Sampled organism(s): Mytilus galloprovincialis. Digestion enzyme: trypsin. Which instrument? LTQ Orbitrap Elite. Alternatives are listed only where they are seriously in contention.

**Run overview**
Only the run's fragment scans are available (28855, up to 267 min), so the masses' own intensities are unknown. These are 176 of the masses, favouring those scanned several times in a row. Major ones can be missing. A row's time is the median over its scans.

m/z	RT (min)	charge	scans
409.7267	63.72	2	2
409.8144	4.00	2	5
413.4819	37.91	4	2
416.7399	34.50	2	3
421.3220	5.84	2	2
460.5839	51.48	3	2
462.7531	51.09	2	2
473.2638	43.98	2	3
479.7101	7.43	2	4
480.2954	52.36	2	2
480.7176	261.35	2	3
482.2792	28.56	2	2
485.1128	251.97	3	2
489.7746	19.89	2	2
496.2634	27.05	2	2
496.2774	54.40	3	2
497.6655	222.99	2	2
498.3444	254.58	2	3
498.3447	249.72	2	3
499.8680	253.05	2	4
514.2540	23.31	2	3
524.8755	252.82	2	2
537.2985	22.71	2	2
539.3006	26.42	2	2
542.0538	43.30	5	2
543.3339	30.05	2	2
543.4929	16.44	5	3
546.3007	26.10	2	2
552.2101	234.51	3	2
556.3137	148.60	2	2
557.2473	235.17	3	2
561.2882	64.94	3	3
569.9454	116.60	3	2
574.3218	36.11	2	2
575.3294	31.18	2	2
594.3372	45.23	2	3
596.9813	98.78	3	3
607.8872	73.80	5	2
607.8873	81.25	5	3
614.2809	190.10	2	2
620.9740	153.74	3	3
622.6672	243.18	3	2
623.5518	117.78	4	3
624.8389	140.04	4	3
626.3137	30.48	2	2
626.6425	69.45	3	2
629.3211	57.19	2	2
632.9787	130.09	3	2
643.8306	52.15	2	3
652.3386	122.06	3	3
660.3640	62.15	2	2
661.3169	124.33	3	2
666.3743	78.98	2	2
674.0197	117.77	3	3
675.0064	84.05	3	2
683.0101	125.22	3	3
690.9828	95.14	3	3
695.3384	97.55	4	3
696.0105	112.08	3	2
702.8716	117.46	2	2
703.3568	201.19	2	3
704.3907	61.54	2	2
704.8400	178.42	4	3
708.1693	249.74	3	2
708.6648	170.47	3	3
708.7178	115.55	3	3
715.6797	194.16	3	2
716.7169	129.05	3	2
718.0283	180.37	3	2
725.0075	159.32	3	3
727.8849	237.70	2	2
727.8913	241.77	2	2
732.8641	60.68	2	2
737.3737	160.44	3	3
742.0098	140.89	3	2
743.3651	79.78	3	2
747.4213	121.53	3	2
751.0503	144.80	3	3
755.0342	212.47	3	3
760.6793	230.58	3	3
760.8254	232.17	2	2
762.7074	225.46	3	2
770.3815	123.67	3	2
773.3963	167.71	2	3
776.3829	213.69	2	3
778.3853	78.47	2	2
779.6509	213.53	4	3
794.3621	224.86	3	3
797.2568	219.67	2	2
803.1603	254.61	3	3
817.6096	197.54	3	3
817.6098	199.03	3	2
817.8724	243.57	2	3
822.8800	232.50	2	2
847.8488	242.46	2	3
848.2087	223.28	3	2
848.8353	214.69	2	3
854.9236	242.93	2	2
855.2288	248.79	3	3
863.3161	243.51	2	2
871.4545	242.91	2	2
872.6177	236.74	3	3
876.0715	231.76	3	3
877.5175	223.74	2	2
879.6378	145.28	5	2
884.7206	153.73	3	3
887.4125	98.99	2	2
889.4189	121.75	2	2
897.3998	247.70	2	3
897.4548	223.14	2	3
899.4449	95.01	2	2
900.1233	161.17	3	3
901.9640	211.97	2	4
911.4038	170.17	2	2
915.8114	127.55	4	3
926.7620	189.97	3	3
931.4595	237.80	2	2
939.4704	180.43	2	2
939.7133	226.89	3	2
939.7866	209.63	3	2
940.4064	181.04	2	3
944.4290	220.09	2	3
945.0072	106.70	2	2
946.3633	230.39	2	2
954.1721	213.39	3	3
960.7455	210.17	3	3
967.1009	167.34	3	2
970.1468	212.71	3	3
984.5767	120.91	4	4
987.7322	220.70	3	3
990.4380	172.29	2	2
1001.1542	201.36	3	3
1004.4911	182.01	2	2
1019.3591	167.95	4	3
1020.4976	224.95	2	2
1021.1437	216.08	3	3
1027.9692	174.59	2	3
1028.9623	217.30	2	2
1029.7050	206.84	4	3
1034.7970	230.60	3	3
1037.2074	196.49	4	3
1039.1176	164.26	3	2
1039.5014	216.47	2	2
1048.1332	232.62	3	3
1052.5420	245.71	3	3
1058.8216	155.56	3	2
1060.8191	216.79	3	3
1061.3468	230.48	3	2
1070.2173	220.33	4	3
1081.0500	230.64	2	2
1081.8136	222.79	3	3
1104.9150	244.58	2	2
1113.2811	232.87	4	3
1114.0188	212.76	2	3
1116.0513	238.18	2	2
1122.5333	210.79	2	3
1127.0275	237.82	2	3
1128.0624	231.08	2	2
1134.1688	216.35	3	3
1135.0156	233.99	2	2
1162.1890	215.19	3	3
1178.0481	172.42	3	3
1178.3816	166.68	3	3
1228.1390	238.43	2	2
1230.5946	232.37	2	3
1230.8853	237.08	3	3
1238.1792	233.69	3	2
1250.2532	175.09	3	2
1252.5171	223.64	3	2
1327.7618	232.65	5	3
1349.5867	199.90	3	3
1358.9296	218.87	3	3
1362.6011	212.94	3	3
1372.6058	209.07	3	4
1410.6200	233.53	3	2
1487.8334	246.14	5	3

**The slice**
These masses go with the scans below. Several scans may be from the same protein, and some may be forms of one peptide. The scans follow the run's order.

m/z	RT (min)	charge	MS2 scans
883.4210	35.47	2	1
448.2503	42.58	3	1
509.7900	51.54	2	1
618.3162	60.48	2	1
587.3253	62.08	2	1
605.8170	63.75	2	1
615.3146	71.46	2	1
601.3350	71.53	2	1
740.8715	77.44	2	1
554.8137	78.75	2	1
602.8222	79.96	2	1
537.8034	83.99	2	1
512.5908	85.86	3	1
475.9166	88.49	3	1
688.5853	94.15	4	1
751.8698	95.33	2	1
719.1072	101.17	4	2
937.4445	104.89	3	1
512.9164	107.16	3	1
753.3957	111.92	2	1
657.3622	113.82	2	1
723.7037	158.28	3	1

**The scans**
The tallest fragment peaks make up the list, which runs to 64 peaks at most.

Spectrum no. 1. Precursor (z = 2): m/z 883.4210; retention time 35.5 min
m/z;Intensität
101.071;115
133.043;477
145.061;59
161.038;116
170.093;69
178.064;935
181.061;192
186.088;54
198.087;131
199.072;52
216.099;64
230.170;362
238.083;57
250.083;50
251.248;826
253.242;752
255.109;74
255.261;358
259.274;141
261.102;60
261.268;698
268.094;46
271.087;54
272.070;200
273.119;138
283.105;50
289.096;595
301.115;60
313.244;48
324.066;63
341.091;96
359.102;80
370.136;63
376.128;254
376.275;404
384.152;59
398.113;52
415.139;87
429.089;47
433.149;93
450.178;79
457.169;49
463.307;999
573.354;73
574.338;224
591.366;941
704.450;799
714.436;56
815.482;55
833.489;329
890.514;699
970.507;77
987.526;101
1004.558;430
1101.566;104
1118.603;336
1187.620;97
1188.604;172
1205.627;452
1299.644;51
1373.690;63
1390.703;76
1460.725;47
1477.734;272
Leading candidate: C[Carbamidomethyl]QSGQSNNGELQSK[TMT6plex], confident
From: Putative C1q domain containing protein MgC1q11 (MgC1q11, F0V448)
Peak annotations: 101.071 = imm(Q); 133.043 = a1; 145.061 = int(SG); 186.088 = int(GQ); 198.087 = int(QS-H2O); 216.099 = int(QS); 230.170 = cleaved tag; 255.109 = int(QSG-H2O); 261.102 = a2; 271.087 = b2-H2O; 272.070 = b2-NH3; 273.119 = int(QSG); 283.105 = int(NGE-H2O); 289.096 = b2; 301.115 = int(NGE); 359.102 = b3-NH3; 376.128 = b3; 376.275 = y1; 415.139 = b4-H2O; 433.149 = b4; 463.307 = y2; 573.354 = y3-H2O; 574.338 = y3-NH3; 591.366 = y3; 704.450 = y4; 815.482 = y5-H2O; 833.489 = y5; 890.514 = y6; 987.526 = y7-NH3; 1004.558 = y7; 1101.566 = y8-NH3; 1118.603 = y8; 1187.620 = y9-H2O; 1188.604 = y9-NH3; 1205.627 = y9; 1373.690 = y11-NH3; 1390.703 = y11; 1460.725 = y12-NH3; 1477.734 = y12

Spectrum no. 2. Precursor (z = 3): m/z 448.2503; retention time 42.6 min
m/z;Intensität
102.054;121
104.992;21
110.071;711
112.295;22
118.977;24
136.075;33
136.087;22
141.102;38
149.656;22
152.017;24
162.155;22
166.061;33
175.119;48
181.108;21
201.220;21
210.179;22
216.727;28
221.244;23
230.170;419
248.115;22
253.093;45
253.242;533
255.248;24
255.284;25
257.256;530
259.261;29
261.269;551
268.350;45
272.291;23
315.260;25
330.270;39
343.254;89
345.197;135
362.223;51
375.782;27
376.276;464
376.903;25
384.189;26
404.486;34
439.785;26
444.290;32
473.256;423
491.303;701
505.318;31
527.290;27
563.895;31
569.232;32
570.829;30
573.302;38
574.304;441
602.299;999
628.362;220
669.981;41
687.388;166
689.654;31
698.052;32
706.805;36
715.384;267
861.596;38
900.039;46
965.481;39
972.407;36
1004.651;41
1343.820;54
Leading candidate: [TMT6plex]-DQELHDK[TMT6plex], probable
From: Sperm flagellar protein 2 (MGAL_10B022787, A0A8B6BJV7)
Peak annotations: 102.054 = imm(E); 110.071 = imm(H); 230.170 = cleaved tag; 253.093 = int(HD); 345.197 = b1; 362.223 = y4-H2O++; 376.276 = y1; 473.256 = b2; 491.303 = y2; 574.304 = a3; 602.299 = b3; 628.362 = y3; 687.388 = a4; 715.384 = b4

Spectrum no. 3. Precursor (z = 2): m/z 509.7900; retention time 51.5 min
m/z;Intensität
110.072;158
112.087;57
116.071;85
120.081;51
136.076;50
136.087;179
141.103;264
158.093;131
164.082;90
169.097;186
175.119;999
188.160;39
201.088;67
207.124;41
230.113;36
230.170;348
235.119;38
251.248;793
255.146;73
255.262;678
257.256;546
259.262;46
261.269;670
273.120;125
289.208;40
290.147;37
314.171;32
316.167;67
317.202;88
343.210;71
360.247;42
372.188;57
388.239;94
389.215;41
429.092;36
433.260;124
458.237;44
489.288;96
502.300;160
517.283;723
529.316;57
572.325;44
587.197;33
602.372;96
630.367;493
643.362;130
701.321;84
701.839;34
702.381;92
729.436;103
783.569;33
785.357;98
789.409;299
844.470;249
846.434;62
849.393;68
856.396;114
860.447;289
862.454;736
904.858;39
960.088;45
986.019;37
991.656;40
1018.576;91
Leading candidate: [TMT6plex]-SAEIVDR, probable
From: Poly [ADP-ribose] polymerase (MGAL_10B032600, A0A8B6CYA7)
Peak annotations: 112.087 = imm(R-NH3); 158.093 = y1-NH3; 175.119 = y1; 230.170 = cleaved tag; 273.120 = y2-NH3; 289.208 = a1; 290.147 = y2; 314.171 = int(AEI); 317.202 = b1; 360.247 = a2; 372.188 = y3-NH3; 388.239 = b2; 389.215 = y3; 489.288 = a3; 502.300 = y4; 517.283 = b3; 602.372 = a4; 630.367 = b4; 702.381 = y6; 729.436 = b5; 844.470 = b6; 1018.576 = parent

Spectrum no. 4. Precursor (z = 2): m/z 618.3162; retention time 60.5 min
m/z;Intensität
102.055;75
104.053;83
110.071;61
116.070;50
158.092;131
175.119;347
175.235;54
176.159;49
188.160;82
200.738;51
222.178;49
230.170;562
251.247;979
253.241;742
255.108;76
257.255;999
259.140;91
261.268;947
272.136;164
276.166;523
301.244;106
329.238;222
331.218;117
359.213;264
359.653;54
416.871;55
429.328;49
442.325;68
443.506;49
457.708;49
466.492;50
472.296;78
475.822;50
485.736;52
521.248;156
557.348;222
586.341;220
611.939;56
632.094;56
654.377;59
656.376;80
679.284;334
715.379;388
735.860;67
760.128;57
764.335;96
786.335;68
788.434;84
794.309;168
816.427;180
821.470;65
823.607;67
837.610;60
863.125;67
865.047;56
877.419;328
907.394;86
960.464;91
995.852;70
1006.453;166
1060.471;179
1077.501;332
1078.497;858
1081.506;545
Leading candidate: [TMT6plex]-ELNETMNR, confident
From: Vacuolar protein sorting-associated protein 28 homolog (MGAL_10B022490, A0A8B6CDX0)
Peak annotations: 102.055 = imm(E); 104.053 = imm(M); 158.092 = y1-NH3; 175.119 = y1; 230.170 = cleaved tag; 272.136 = y2-NH3; 331.218 = a1; 359.213 = b1; 472.296 = b2; 521.248 = y4; 586.341 = b3; 715.379 = b4; 764.335 = y6; 788.434 = a5; 816.427 = b5; 877.419 = y7

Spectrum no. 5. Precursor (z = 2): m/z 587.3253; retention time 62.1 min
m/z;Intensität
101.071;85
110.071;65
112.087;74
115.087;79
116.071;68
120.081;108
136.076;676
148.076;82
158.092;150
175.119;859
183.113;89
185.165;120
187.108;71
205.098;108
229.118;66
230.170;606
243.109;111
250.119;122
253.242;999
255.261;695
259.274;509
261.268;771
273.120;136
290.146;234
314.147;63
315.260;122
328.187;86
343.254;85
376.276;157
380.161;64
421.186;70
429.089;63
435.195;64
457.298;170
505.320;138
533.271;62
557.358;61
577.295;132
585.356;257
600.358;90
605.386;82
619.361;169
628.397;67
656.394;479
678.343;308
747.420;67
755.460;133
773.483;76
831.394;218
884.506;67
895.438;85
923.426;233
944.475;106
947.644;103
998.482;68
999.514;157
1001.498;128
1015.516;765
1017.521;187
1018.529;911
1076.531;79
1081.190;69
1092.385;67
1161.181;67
Leading candidate: [TMT6plex]-LNQAVEDR, probable
From: KY-like immunoglobulin-like domain-containing protein (MGAL_10B000226, A0A8B6E6F7)
Peak annotations: 101.071 = imm(Q); 112.087 = imm(R-NH3); 158.092 = y1-NH3; 175.119 = y1; 230.170 = cleaved tag; 273.120 = y2-NH3; 290.146 = y2; 314.147 = int(NQA); 315.260 = a1; 343.254 = b1; 457.298 = b2; 557.358 = a3; 585.356 = b3; 628.397 = a4; 656.394 = b4; 755.460 = b5; 831.394 = y7; 884.506 = b6

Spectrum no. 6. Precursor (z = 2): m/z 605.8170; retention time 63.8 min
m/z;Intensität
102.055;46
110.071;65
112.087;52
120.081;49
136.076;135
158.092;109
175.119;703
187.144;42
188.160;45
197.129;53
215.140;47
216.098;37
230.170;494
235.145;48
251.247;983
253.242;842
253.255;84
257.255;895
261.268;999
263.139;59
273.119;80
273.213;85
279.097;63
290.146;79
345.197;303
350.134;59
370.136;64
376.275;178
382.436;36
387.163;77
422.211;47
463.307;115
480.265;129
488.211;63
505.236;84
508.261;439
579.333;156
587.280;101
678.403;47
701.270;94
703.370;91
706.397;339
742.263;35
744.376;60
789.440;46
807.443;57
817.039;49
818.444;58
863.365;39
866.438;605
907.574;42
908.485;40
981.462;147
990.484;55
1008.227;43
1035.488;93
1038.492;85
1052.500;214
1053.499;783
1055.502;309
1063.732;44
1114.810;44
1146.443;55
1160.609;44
Leading candidate: [TMT6plex]-DYVVTNDR, confident
From: alpha-L-fucosidase (MGAL_10B060485, A0A8B6HR56)
Peak annotations: 112.087 = imm(R-NH3); 136.076 = imm(Y); 158.092 = y1-NH3; 175.119 = y1; 230.170 = cleaved tag; 273.119 = y2-NH3; 290.146 = y2; 345.197 = b1; 387.163 = y3-NH3; 480.265 = a2; 488.211 = y4-NH3; 505.236 = y4; 508.261 = b2; 579.333 = a3; 587.280 = y5-NH3; 678.403 = a4; 703.370 = y6; 706.397 = b4; 789.440 = b5-H2O; 807.443 = b5; 866.438 = y7

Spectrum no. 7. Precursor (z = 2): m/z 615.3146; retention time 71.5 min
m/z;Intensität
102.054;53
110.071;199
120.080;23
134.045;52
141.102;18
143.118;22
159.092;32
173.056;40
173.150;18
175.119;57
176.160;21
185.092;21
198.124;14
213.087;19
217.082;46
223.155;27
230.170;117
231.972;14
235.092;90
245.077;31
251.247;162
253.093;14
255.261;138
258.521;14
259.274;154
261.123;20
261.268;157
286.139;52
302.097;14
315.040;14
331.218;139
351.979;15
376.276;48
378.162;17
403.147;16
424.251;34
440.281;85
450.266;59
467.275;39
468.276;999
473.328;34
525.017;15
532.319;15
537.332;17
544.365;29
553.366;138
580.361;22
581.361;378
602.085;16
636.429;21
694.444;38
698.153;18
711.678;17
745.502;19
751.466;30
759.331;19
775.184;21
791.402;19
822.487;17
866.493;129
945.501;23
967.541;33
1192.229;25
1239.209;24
Leading candidate: [TMT6plex]-THIIGDETD, probable
From: EF-hand domain-containing protein (MGAL_10B064989, A0A8B6EJE1)
Peak annotations: 102.054 = imm(E); 110.071 = imm(H); 134.045 = y1; 173.056 = int(GD); 217.082 = y2-H2O; 230.170 = cleaved tag; 235.092 = y2; 245.077 = int(DE); 286.139 = int(IGD); 302.097 = int(GDE); 331.218 = b1; 403.147 = int(GDET); 440.281 = a2; 450.266 = b2-H2O; 468.276 = b2; 553.366 = a3; 581.361 = b3; 694.444 = b4; 751.466 = b5; 866.493 = b6

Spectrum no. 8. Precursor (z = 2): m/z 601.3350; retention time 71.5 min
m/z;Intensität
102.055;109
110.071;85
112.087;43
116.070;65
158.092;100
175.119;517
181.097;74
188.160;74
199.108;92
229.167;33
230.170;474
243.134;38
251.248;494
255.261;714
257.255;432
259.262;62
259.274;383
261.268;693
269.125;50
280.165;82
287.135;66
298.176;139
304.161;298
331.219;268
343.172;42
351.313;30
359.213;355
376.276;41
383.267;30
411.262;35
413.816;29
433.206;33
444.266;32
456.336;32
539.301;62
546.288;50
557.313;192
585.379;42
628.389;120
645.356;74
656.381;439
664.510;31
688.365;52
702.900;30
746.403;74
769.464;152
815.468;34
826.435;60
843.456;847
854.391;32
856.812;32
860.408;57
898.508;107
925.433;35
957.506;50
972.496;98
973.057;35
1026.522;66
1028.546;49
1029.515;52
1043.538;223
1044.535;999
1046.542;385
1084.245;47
Leading candidate: [TMT6plex]-EPTVIEER, confident
From: Eukaryotic translation initiation factor 3 subunit B (MGAL_10B008945, A0A8B6GEQ8)
Peak annotations: 102.055 = imm(E); 112.087 = imm(R-NH3); 158.092 = y1-NH3; 175.119 = y1; 230.170 = cleaved tag; 280.165 = int(PTV-H2O); 287.135 = y2-NH3; 298.176 = int(PTV); 304.161 = y2; 331.219 = a1; 359.213 = b1; 411.262 = int(PTVI); 433.206 = y3; 539.301 = b3-H2O; 546.288 = y4; 557.313 = b3; 628.389 = a4; 645.356 = y5; 656.381 = b4; 746.403 = y6; 769.464 = b5; 826.435 = y7-NH3; 843.456 = y7; 898.508 = b6

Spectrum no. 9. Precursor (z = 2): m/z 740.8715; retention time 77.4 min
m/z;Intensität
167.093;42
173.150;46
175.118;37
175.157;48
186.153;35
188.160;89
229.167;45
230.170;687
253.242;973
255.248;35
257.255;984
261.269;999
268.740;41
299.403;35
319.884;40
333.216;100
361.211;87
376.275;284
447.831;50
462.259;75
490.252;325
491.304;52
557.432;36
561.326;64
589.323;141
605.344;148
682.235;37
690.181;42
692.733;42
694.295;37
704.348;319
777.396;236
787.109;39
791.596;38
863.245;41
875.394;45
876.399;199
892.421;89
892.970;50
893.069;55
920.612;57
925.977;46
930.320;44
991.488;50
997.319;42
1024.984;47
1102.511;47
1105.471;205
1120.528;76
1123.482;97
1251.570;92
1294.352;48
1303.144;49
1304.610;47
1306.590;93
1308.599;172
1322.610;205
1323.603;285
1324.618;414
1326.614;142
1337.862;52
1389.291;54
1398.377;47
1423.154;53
Leading candidate: [TMT6plex]-MEVDGDNDK[TMT6plex], confident
From: Poly [ADP-ribose] polymerase (MGAL_10B032600, A0A8B6CYA7)
Peak annotations: 230.170 = cleaved tag; 333.216 = a1; 361.211 = b1; 376.275 = y1; 462.259 = a2; 490.252 = b2; 491.304 = y2; 561.326 = a3; 589.323 = b3; 605.344 = y3; 704.348 = b4; 777.396 = y5; 875.394 = y6-NH3; 876.399 = b6; 892.421 = y6; 991.488 = y7; 1102.511 = y8-H2O; 1105.471 = b8; 1120.528 = y8

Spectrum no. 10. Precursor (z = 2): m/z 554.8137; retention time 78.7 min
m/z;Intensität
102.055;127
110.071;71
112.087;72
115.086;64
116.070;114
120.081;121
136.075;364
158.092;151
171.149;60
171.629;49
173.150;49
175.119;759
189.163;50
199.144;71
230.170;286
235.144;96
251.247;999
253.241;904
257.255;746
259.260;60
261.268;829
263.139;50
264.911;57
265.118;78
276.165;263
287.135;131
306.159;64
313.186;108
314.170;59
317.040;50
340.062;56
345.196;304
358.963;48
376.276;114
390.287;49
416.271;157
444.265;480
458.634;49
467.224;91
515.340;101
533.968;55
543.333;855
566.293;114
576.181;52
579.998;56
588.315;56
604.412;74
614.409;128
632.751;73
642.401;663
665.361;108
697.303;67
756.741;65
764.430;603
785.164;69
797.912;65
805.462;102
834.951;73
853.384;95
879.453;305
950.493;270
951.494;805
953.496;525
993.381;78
Leading candidate: [TMT6plex]-DVVVYER, confident
From: Adenosine deaminase (MGAL_10B079906, A0A8B6FHJ8)
Peak annotations: 102.055 = imm(E); 112.087 = imm(R-NH3); 136.075 = imm(Y); 158.092 = y1-NH3; 175.119 = y1; 230.170 = cleaved tag; 287.135 = y2-NH3; 345.196 = b1; 416.271 = a2; 444.265 = b2; 467.224 = y3; 515.340 = a3; 543.333 = b3; 566.293 = y4; 614.409 = a4; 642.401 = b4; 665.361 = y5; 764.430 = y6; 805.462 = b5

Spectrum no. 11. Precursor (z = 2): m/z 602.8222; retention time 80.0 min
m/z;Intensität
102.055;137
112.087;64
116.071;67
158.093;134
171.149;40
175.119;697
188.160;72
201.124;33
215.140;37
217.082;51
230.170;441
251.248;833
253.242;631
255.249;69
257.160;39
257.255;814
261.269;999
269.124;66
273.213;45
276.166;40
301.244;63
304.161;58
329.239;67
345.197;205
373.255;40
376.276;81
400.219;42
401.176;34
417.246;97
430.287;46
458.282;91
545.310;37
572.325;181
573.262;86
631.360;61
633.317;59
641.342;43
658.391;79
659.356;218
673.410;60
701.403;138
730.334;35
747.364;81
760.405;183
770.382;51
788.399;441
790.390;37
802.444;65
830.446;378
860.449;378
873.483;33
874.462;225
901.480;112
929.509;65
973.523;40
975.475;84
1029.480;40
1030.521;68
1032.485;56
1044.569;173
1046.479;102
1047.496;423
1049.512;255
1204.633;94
Leading candidate: [TMT6plex]-DLNSELER, confident
From: Leucine-rich repeat-containing protein 59 (MGAL_10B014309, A0A8B6ELV7)
Peak annotations: 102.055 = imm(E); 112.087 = imm(R-NH3); 158.093 = y1-NH3; 175.119 = y1; 230.170 = cleaved tag; 304.161 = y2; 345.197 = b1; 400.219 = y3-NH3; 417.246 = y3; 430.287 = a2; 458.282 = b2; 572.325 = b3; 631.360 = a4; 633.317 = y5; 641.342 = b4-H2O; 659.356 = b4; 730.334 = y6-NH3; 747.364 = y6; 760.405 = a5; 770.382 = b5-H2O; 788.399 = b5; 860.449 = y7; 873.483 = a6; 901.480 = b6; 1030.521 = b7; 1204.633 = parent

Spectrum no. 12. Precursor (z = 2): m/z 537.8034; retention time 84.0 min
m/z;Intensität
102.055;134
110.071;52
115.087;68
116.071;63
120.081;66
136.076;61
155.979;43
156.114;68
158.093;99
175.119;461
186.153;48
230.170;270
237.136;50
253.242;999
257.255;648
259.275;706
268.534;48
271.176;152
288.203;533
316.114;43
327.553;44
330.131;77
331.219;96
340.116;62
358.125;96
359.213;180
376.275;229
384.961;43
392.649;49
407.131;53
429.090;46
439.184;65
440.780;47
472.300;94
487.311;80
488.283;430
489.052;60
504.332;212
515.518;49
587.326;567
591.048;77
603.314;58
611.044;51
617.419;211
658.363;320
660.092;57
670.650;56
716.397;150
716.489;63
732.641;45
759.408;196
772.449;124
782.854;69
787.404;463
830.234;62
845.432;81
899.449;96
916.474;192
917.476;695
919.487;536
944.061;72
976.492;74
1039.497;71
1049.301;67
Leading candidate: [TMT6plex]-EIDAELR, confident
From: Amidase (MGAL_10B081783, A0A8B6FM78)
Peak annotations: 102.055 = imm(E); 158.093 = y1-NH3; 175.119 = y1; 230.170 = cleaved tag; 271.176 = y2-NH3; 288.203 = y2; 316.114 = int(DAE); 331.219 = a1; 359.213 = b1; 472.300 = b2; 488.283 = y4; 587.326 = b3; 603.314 = y5; 658.363 = b4; 716.397 = y6; 759.408 = a5; 787.404 = b5

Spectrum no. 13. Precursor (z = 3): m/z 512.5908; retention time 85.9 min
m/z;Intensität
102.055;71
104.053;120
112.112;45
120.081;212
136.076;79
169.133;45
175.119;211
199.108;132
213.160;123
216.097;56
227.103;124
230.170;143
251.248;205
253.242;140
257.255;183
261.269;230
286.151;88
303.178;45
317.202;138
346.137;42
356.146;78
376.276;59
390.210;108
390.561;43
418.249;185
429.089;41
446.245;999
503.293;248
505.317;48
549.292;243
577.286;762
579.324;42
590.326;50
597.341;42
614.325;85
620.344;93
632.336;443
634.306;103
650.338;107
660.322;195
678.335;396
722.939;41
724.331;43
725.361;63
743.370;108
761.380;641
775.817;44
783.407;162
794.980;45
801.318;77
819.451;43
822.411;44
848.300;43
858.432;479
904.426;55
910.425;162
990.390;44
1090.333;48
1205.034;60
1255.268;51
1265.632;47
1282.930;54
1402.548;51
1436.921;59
Leading candidate: [TMT6plex]-SEMTPEELSQR, confident
From: Small nuclear ribonucleoprotein Sm D2 (MGAL_10B054381, A0A8B6F648)
Peak annotations: 102.055 = imm(E); 104.053 = imm(M); 175.119 = y1; 199.108 = int(TP); 216.097 = int(SQ); 227.103 = int(PE); 230.170 = cleaved tag; 286.151 = y2-NH3; 303.178 = y2; 317.202 = b1; 356.146 = int(PEE); 390.210 = y3; 418.249 = a2; 446.245 = b2; 503.293 = y4; 549.292 = a3; 577.286 = b3; 614.325 = y5-H2O; 632.336 = y5; 650.338 = a4; 660.322 = b4-H2O; 678.335 = b4; 743.370 = y6-H2O; 761.380 = y6; 858.432 = y7; 904.426 = b6

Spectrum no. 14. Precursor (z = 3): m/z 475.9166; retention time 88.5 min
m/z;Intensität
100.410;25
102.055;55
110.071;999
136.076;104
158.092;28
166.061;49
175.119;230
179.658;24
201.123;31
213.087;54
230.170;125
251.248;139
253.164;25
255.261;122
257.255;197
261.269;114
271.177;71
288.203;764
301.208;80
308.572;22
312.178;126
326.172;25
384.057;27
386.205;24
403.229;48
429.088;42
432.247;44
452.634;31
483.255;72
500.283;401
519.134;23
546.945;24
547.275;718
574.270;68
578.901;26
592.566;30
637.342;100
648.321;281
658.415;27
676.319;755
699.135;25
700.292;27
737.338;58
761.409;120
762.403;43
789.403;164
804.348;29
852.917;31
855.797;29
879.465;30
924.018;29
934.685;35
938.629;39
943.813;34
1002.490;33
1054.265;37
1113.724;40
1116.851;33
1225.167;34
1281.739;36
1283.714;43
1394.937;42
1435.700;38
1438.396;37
Leading candidate: [TMT6plex]-AMDEIHPDLR, confident
From: Vacuolar protein sorting-associated protein 28 homolog (MGAL_10B022490, A0A8B6CDX0)
Peak annotations: 102.055 = imm(E); 110.071 = imm(H); 158.092 = y1-NH3; 175.119 = y1; 213.087 = int(PD); 230.170 = cleaved tag; 271.177 = y2-NH3; 288.203 = y2; 301.208 = b1; 326.172 = int(PDL); 386.205 = y3-NH3; 403.229 = y3; 432.247 = b2; 483.255 = y4-NH3; 500.283 = y4; 547.275 = b3; 637.342 = y5; 648.321 = a4; 676.319 = b4; 761.409 = a5; 789.403 = b5; 879.465 = y7

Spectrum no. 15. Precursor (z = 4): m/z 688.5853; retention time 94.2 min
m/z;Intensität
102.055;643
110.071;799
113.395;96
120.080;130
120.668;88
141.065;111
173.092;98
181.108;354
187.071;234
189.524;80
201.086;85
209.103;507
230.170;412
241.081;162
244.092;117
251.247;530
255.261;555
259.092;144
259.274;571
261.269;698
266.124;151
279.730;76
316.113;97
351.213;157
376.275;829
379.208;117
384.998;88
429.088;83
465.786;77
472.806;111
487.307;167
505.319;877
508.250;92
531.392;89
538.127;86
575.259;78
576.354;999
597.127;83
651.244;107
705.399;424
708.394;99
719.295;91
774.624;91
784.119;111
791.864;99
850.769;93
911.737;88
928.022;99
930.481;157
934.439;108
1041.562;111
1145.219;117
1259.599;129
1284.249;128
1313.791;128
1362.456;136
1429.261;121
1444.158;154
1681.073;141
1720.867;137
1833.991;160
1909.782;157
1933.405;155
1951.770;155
Leading candidate: HAGIEM[Oxidation]AK[TMT6plex]EEFGEEGGEEAEK[TMT6plex], probable
From: Uncharacterized protein (MGAL_10B083169, A0A8B6CU91)
Peak annotations: 102.055 = imm(E); 110.071 = imm(H); 120.080 = imm(F); 181.108 = a2; 209.103 = b2; 230.170 = cleaved tag; 244.092 = int(EGG); 266.124 = b3; 316.113 = int(GEE); 351.213 = a4; 376.275 = y1; 379.208 = b4; 487.307 = y2-H2O; 505.319 = y2; 508.250 = b5; 576.354 = y3; 705.399 = y4

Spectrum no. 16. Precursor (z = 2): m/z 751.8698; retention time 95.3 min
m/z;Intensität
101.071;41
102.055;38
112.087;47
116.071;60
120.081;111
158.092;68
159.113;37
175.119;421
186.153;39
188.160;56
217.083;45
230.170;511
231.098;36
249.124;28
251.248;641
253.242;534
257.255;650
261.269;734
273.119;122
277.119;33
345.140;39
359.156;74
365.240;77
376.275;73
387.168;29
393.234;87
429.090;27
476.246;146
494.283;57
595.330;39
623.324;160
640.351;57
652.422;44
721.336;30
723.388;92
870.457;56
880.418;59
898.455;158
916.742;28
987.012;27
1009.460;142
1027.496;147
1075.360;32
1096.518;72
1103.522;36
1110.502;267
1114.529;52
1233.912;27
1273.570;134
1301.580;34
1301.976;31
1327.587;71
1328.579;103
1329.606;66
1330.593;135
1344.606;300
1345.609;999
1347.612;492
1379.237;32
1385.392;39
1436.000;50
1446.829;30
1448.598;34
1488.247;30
Leading candidate: [TMT6plex]-YTEQFESVDR, confident
From: Eukaryotic translation initiation factor 3 subunit B (MGAL_10B008945, A0A8B6GEQ8)
Peak annotations: 101.071 = imm(Q); 102.055 = imm(E); 112.087 = imm(R-NH3); 120.081 = imm(F); 158.092 = y1-NH3; 175.119 = y1; 230.170 = cleaved tag; 273.119 = y2-NH3; 359.156 = int(TEQ); 365.240 = a1; 393.234 = b1; 476.246 = y4; 494.283 = b2; 595.330 = a3; 623.324 = b3; 870.457 = a5; 880.418 = y7; 898.455 = b5; 1009.460 = y8; 1027.496 = b6; 1096.518 = b7-H2O; 1110.502 = y9; 1114.529 = b7

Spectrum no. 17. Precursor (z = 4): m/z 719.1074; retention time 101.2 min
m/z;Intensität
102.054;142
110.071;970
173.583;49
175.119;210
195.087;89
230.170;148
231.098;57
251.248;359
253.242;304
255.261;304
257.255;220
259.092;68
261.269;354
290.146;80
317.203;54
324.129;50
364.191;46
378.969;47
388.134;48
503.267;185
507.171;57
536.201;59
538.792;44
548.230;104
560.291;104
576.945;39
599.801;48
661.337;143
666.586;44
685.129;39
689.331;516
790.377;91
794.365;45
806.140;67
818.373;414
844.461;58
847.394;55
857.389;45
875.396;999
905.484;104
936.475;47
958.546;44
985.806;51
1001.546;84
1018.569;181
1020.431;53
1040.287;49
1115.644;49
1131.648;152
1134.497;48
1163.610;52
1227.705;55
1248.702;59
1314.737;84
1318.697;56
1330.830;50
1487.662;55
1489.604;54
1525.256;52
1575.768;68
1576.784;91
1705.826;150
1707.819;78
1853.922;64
Leading candidate: [TMT6plex]-SADGEEGHEEEETILIK[TMT6plex]EEDR, confident
From: Radial spoke head protein 9 homolog (MGAL_10B012726, A0A8B6GLW0)
Peak annotations: 102.054 = imm(E); 110.071 = imm(H); 175.119 = y1; 195.087 = int(GH); 230.170 = cleaved tag; 231.098 = int(ET); 259.092 = int(EE); 290.146 = y2; 317.203 = b1; 324.129 = int(EGH); 388.134 = int(EEE); 503.267 = b3; 548.230 = y4; 560.291 = b4; 661.337 = a5; 689.331 = b5; 790.377 = a6; 818.373 = b6; 857.389 = b7-H2O; 875.396 = b7; 905.484 = y5; 1001.546 = y6-NH3; 1018.569 = y6; 1131.648 = y7; 1163.610 = b17++; 1227.705 = y8-NH3

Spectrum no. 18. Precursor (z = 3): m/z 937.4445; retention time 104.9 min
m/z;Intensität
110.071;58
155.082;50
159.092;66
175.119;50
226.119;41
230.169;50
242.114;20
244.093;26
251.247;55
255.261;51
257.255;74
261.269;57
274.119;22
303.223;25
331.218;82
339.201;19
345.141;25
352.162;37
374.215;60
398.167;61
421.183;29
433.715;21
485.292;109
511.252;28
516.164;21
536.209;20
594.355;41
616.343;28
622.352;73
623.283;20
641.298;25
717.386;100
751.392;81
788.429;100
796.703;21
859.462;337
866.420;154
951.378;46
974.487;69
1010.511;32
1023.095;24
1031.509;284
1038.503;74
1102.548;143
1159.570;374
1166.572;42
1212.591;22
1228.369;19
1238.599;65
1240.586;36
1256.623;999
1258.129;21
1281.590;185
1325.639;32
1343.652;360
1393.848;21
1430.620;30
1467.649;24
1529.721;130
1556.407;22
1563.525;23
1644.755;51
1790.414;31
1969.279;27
Leading candidate: [TMT6plex]-TPGHEDATQDWSPGAGDAATLEAQR, confident
From: Erythrocyte membrane protein band 4.1 (MGAL_10B088101, A0A8B6FT17)
Peak annotations: 110.071 = imm(H); 155.082 = int(PG); 159.092 = imm(W); 175.119 = y1; 226.119 = int(PGA); 230.169 = cleaved tag; 242.114 = int(SPG); 244.093 = int(QD); 274.119 = int(WS); 303.223 = a1; 331.218 = b1; 345.141 = int(TQD); 374.215 = y3; 398.167 = int(PGAGD); 421.183 = int(PGHE); 433.715 = b6++; 485.292 = b3; 536.209 = int(PGHED); 594.355 = a4; 616.343 = y5; 622.352 = b4; 641.298 = b10++; 717.386 = y6; 751.392 = b5; 788.429 = y7; 859.462 = y8; 866.420 = b6; 974.487 = y9; 1010.511 = a8; 1031.509 = y10; 1038.503 = b8; 1102.548 = y11; 1159.570 = y12; 1166.572 = b9; 1238.599 = y13-H2O; 1256.623 = y13; 1281.590 = b10; 1325.639 = y14-H2O; 1343.652 = y14; 1529.721 = y15; 1644.755 = y16

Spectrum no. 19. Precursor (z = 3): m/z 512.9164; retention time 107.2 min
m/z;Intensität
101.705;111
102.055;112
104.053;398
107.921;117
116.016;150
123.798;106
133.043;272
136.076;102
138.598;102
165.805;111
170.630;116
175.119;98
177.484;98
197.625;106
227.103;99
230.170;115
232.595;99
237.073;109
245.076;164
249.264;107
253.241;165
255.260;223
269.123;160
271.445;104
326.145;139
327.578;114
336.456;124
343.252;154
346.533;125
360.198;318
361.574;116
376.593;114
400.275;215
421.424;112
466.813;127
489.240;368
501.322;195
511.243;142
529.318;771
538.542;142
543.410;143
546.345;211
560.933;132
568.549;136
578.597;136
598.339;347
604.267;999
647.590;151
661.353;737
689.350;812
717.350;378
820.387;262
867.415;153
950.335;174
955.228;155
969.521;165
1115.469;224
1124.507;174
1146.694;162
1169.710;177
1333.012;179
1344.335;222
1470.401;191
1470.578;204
Leading candidate: [TMT6plex]-IGEC[Carbamidomethyl]MLDEGQR, confident
From: Uncharacterized protein (MGAL_10B083169, A0A8B6CU91)
Peak annotations: 102.055 = imm(E); 104.053 = imm(M); 133.043 = imm(C(cam)); 175.119 = y1; 230.170 = cleaved tag; 343.252 = b1; 360.198 = y3; 400.275 = b2; 489.240 = y4; 501.322 = a3; 529.318 = b3; 604.267 = y5; 661.353 = a4; 689.350 = b4; 717.350 = y6; 820.387 = b5

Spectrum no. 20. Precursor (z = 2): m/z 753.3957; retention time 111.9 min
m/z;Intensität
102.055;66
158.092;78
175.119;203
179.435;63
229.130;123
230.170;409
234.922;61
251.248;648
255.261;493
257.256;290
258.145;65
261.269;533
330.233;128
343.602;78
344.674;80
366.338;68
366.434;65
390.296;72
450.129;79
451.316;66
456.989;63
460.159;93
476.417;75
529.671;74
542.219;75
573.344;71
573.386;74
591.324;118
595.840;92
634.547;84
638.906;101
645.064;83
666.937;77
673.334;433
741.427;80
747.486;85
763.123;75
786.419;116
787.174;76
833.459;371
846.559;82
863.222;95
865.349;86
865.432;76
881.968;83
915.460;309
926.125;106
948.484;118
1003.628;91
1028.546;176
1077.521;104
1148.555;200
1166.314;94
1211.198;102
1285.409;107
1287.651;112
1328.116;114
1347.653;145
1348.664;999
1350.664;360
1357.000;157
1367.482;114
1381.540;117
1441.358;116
Leading candidate: [TMT6plex]-QAEDIELMTAR, confident
From: Dynein regulatry complex protein 1 (MGAL_10B004609, A0A8B6DGU4)
Peak annotations: 102.055 = imm(E); 158.092 = y1-NH3; 175.119 = y1; 229.130 = y2-NH3; 230.170 = cleaved tag; 330.233 = a1; 591.324 = y5; 673.334 = b4; 786.419 = b5; 833.459 = y7; 915.460 = b6; 948.484 = y8; 1028.546 = b7; 1077.521 = y9; 1148.555 = y10

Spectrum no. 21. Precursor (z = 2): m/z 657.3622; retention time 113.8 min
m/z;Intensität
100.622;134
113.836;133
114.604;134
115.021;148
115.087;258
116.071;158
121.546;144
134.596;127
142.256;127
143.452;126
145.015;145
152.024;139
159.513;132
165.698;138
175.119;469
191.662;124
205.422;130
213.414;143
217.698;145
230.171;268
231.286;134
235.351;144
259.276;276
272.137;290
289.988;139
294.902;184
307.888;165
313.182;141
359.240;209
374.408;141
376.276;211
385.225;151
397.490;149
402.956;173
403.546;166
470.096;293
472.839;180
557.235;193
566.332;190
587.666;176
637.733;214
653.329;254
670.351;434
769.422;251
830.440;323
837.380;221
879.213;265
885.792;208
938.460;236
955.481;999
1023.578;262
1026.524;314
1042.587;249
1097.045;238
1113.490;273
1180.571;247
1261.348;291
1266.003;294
Leading candidate: RDIVGEVADAIR, confident
From: alpha-L-fucosidase (MGAL_10B060485, A0A8B6HR56)
Peak annotations: 175.119 = y1; 272.137 = b2; 359.240 = y3; 385.225 = b3; 653.329 = b6-NH3; 670.351 = b6; 769.422 = b7; 830.440 = y8; 938.460 = b9-NH3; 955.481 = b9; 1026.524 = b10; 1042.587 = y10

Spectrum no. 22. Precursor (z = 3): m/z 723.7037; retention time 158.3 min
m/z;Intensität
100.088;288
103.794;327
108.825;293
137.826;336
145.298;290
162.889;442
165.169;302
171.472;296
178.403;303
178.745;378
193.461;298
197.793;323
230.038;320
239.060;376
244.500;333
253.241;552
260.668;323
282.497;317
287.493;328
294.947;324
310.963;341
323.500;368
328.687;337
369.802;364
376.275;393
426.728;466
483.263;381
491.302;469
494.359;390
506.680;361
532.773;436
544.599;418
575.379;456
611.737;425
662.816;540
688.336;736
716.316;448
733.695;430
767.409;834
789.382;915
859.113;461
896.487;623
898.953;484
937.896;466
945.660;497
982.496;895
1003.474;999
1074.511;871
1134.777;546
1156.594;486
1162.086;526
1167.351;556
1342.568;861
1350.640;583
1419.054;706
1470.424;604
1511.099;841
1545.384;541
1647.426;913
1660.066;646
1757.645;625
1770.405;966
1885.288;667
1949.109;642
Leading candidate: [TMT6plex]-EAEETVDAISQFEDK[TMT6plex], confident
From: Sperm flagellar protein 2 (MGAL_10B022787, A0A8B6BJV7)
Peak annotations: 376.275 = y1; 491.302 = y2; 688.336 = b4; 767.409 = y4; 789.382 = b5; 982.496 = y6; 1003.474 = b7; 1074.511 = b8

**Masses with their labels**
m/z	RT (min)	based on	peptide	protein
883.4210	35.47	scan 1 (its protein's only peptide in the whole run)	C[Carbamidomethyl]QSGQSNNGELQSK[TMT6plex]	MgC1q11 (rests on one peptide)
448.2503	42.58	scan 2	[TMT6plex]-DQELHDK[TMT6plex]	Sperm flagellar protein 2 (A0A8B6BJV7)
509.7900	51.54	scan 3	[TMT6plex]-SAEIVDR	Poly [ADP-ribose] polymerase (A0A8B6CYA7)
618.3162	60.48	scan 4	[TMT6plex]-ELNETMNR	Vacuolar protein sorting-associated protein 28 homolog (A0A8B6CDX0)
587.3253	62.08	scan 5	[TMT6plex]-LNQAVEDR	KY-like immunoglobulin-like domain-containing protein (A0A8B6E6F7)
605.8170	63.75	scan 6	[TMT6plex]-DYVVTNDR	alpha-L-fucosidase (A0A8B6HR56)
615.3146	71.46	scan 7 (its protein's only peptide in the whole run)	[TMT6plex]-THIIGDETD	EF-hand domain-containing protein (A0A8B6EJE1) (rests on one peptide)
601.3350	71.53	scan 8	[TMT6plex]-EPTVIEER	Eukaryotic translation initiation factor 3 subunit B (A0A8B6GEQ8)
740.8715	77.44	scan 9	[TMT6plex]-MEVDGDNDK[TMT6plex]	Poly [ADP-ribose] polymerase (A0A8B6CYA7)
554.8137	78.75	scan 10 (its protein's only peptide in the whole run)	[TMT6plex]-DVVVYER	Adenosine deaminase (A0A8B6FHJ8) (rests on one peptide)
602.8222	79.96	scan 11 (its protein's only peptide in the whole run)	[TMT6plex]-DLNSELER	Leucine-rich repeat-containing protein 59 (A0A8B6ELV7) (rests on one peptide)
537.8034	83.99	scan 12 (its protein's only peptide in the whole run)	[TMT6plex]-EIDAELR	Amidase (A0A8B6FM78) (rests on one peptide)
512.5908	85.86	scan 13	[TMT6plex]-SEMTPEELSQR	Small nuclear ribonucleoprotein Sm D2 (A0A8B6F648)
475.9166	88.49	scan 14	[TMT6plex]-AMDEIHPDLR	Vacuolar protein sorting-associated protein 28 homolog (A0A8B6CDX0)
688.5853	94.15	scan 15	HAGIEM[Oxidation]AK[TMT6plex]EEFGEEGGEEAEK[TMT6plex]	Uncharacterized protein (A0A8B6CU91)
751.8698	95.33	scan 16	[TMT6plex]-YTEQFESVDR	Eukaryotic translation initiation factor 3 subunit B (A0A8B6GEQ8)
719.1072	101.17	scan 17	[TMT6plex]-SADGEEGHEEEETILIK[TMT6plex]EEDR	Radial spoke head protein 9 homolog (A0A8B6GLW0)
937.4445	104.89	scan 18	[TMT6plex]-TPGHEDATQDWSPGAGDAATLEAQR	Erythrocyte membrane protein band 4.1 (A0A8B6FT17)
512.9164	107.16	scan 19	[TMT6plex]-IGEC[Carbamidomethyl]MLDEGQR	Uncharacterized protein (A0A8B6CU91)
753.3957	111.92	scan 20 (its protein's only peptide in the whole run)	[TMT6plex]-QAEDIELMTAR	Dynein regulatry complex protein 1 (A0A8B6DGU4) (rests on one peptide)
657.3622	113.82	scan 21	RDIVGEVADAIR	alpha-L-fucosidase (A0A8B6HR56)
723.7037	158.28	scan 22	[TMT6plex]-EAEETVDAISQFEDK[TMT6plex]	Sperm flagellar protein 2 (A0A8B6BJV7)

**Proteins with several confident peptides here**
- Scans 2 and 22: 2 peptides of Sperm flagellar protein 2 (MGAL_10B022787, A0A8B6BJV7). These scans cover residues 234-248 and 408-414 of its 1887 residues.
- Scans 3 and 9: 2 peptides of Poly [ADP-ribose] polymerase (MGAL_10B032600, A0A8B6CYA7). These scans cover residues 506-514 and 718-724 of its 1988 residues.
- Scans 4 and 14: 2 peptides of Vacuolar protein sorting-associated protein 28 homolog (MGAL_10B022490, A0A8B6CDX0). These scans cover residues 145-162 of its 275 residues.
- Scans 6 and 21: 2 peptides of alpha-L-fucosidase (MGAL_10B060485, A0A8B6HR56). These scans cover residues 405-416 and 501-508 of its 631 residues.
- Scans 8 and 16: 2 peptides of Eukaryotic translation initiation factor 3 subunit B (MGAL_10B008945, A0A8B6GEQ8). These scans cover residues 205-212 and 611-620 of its 694 residues.
- Scans 15 and 19: 2 peptides of Uncharacterized protein (MGAL_10B083169, A0A8B6CU91). These scans cover residues 76-96 and 109-119 of its 242 residues.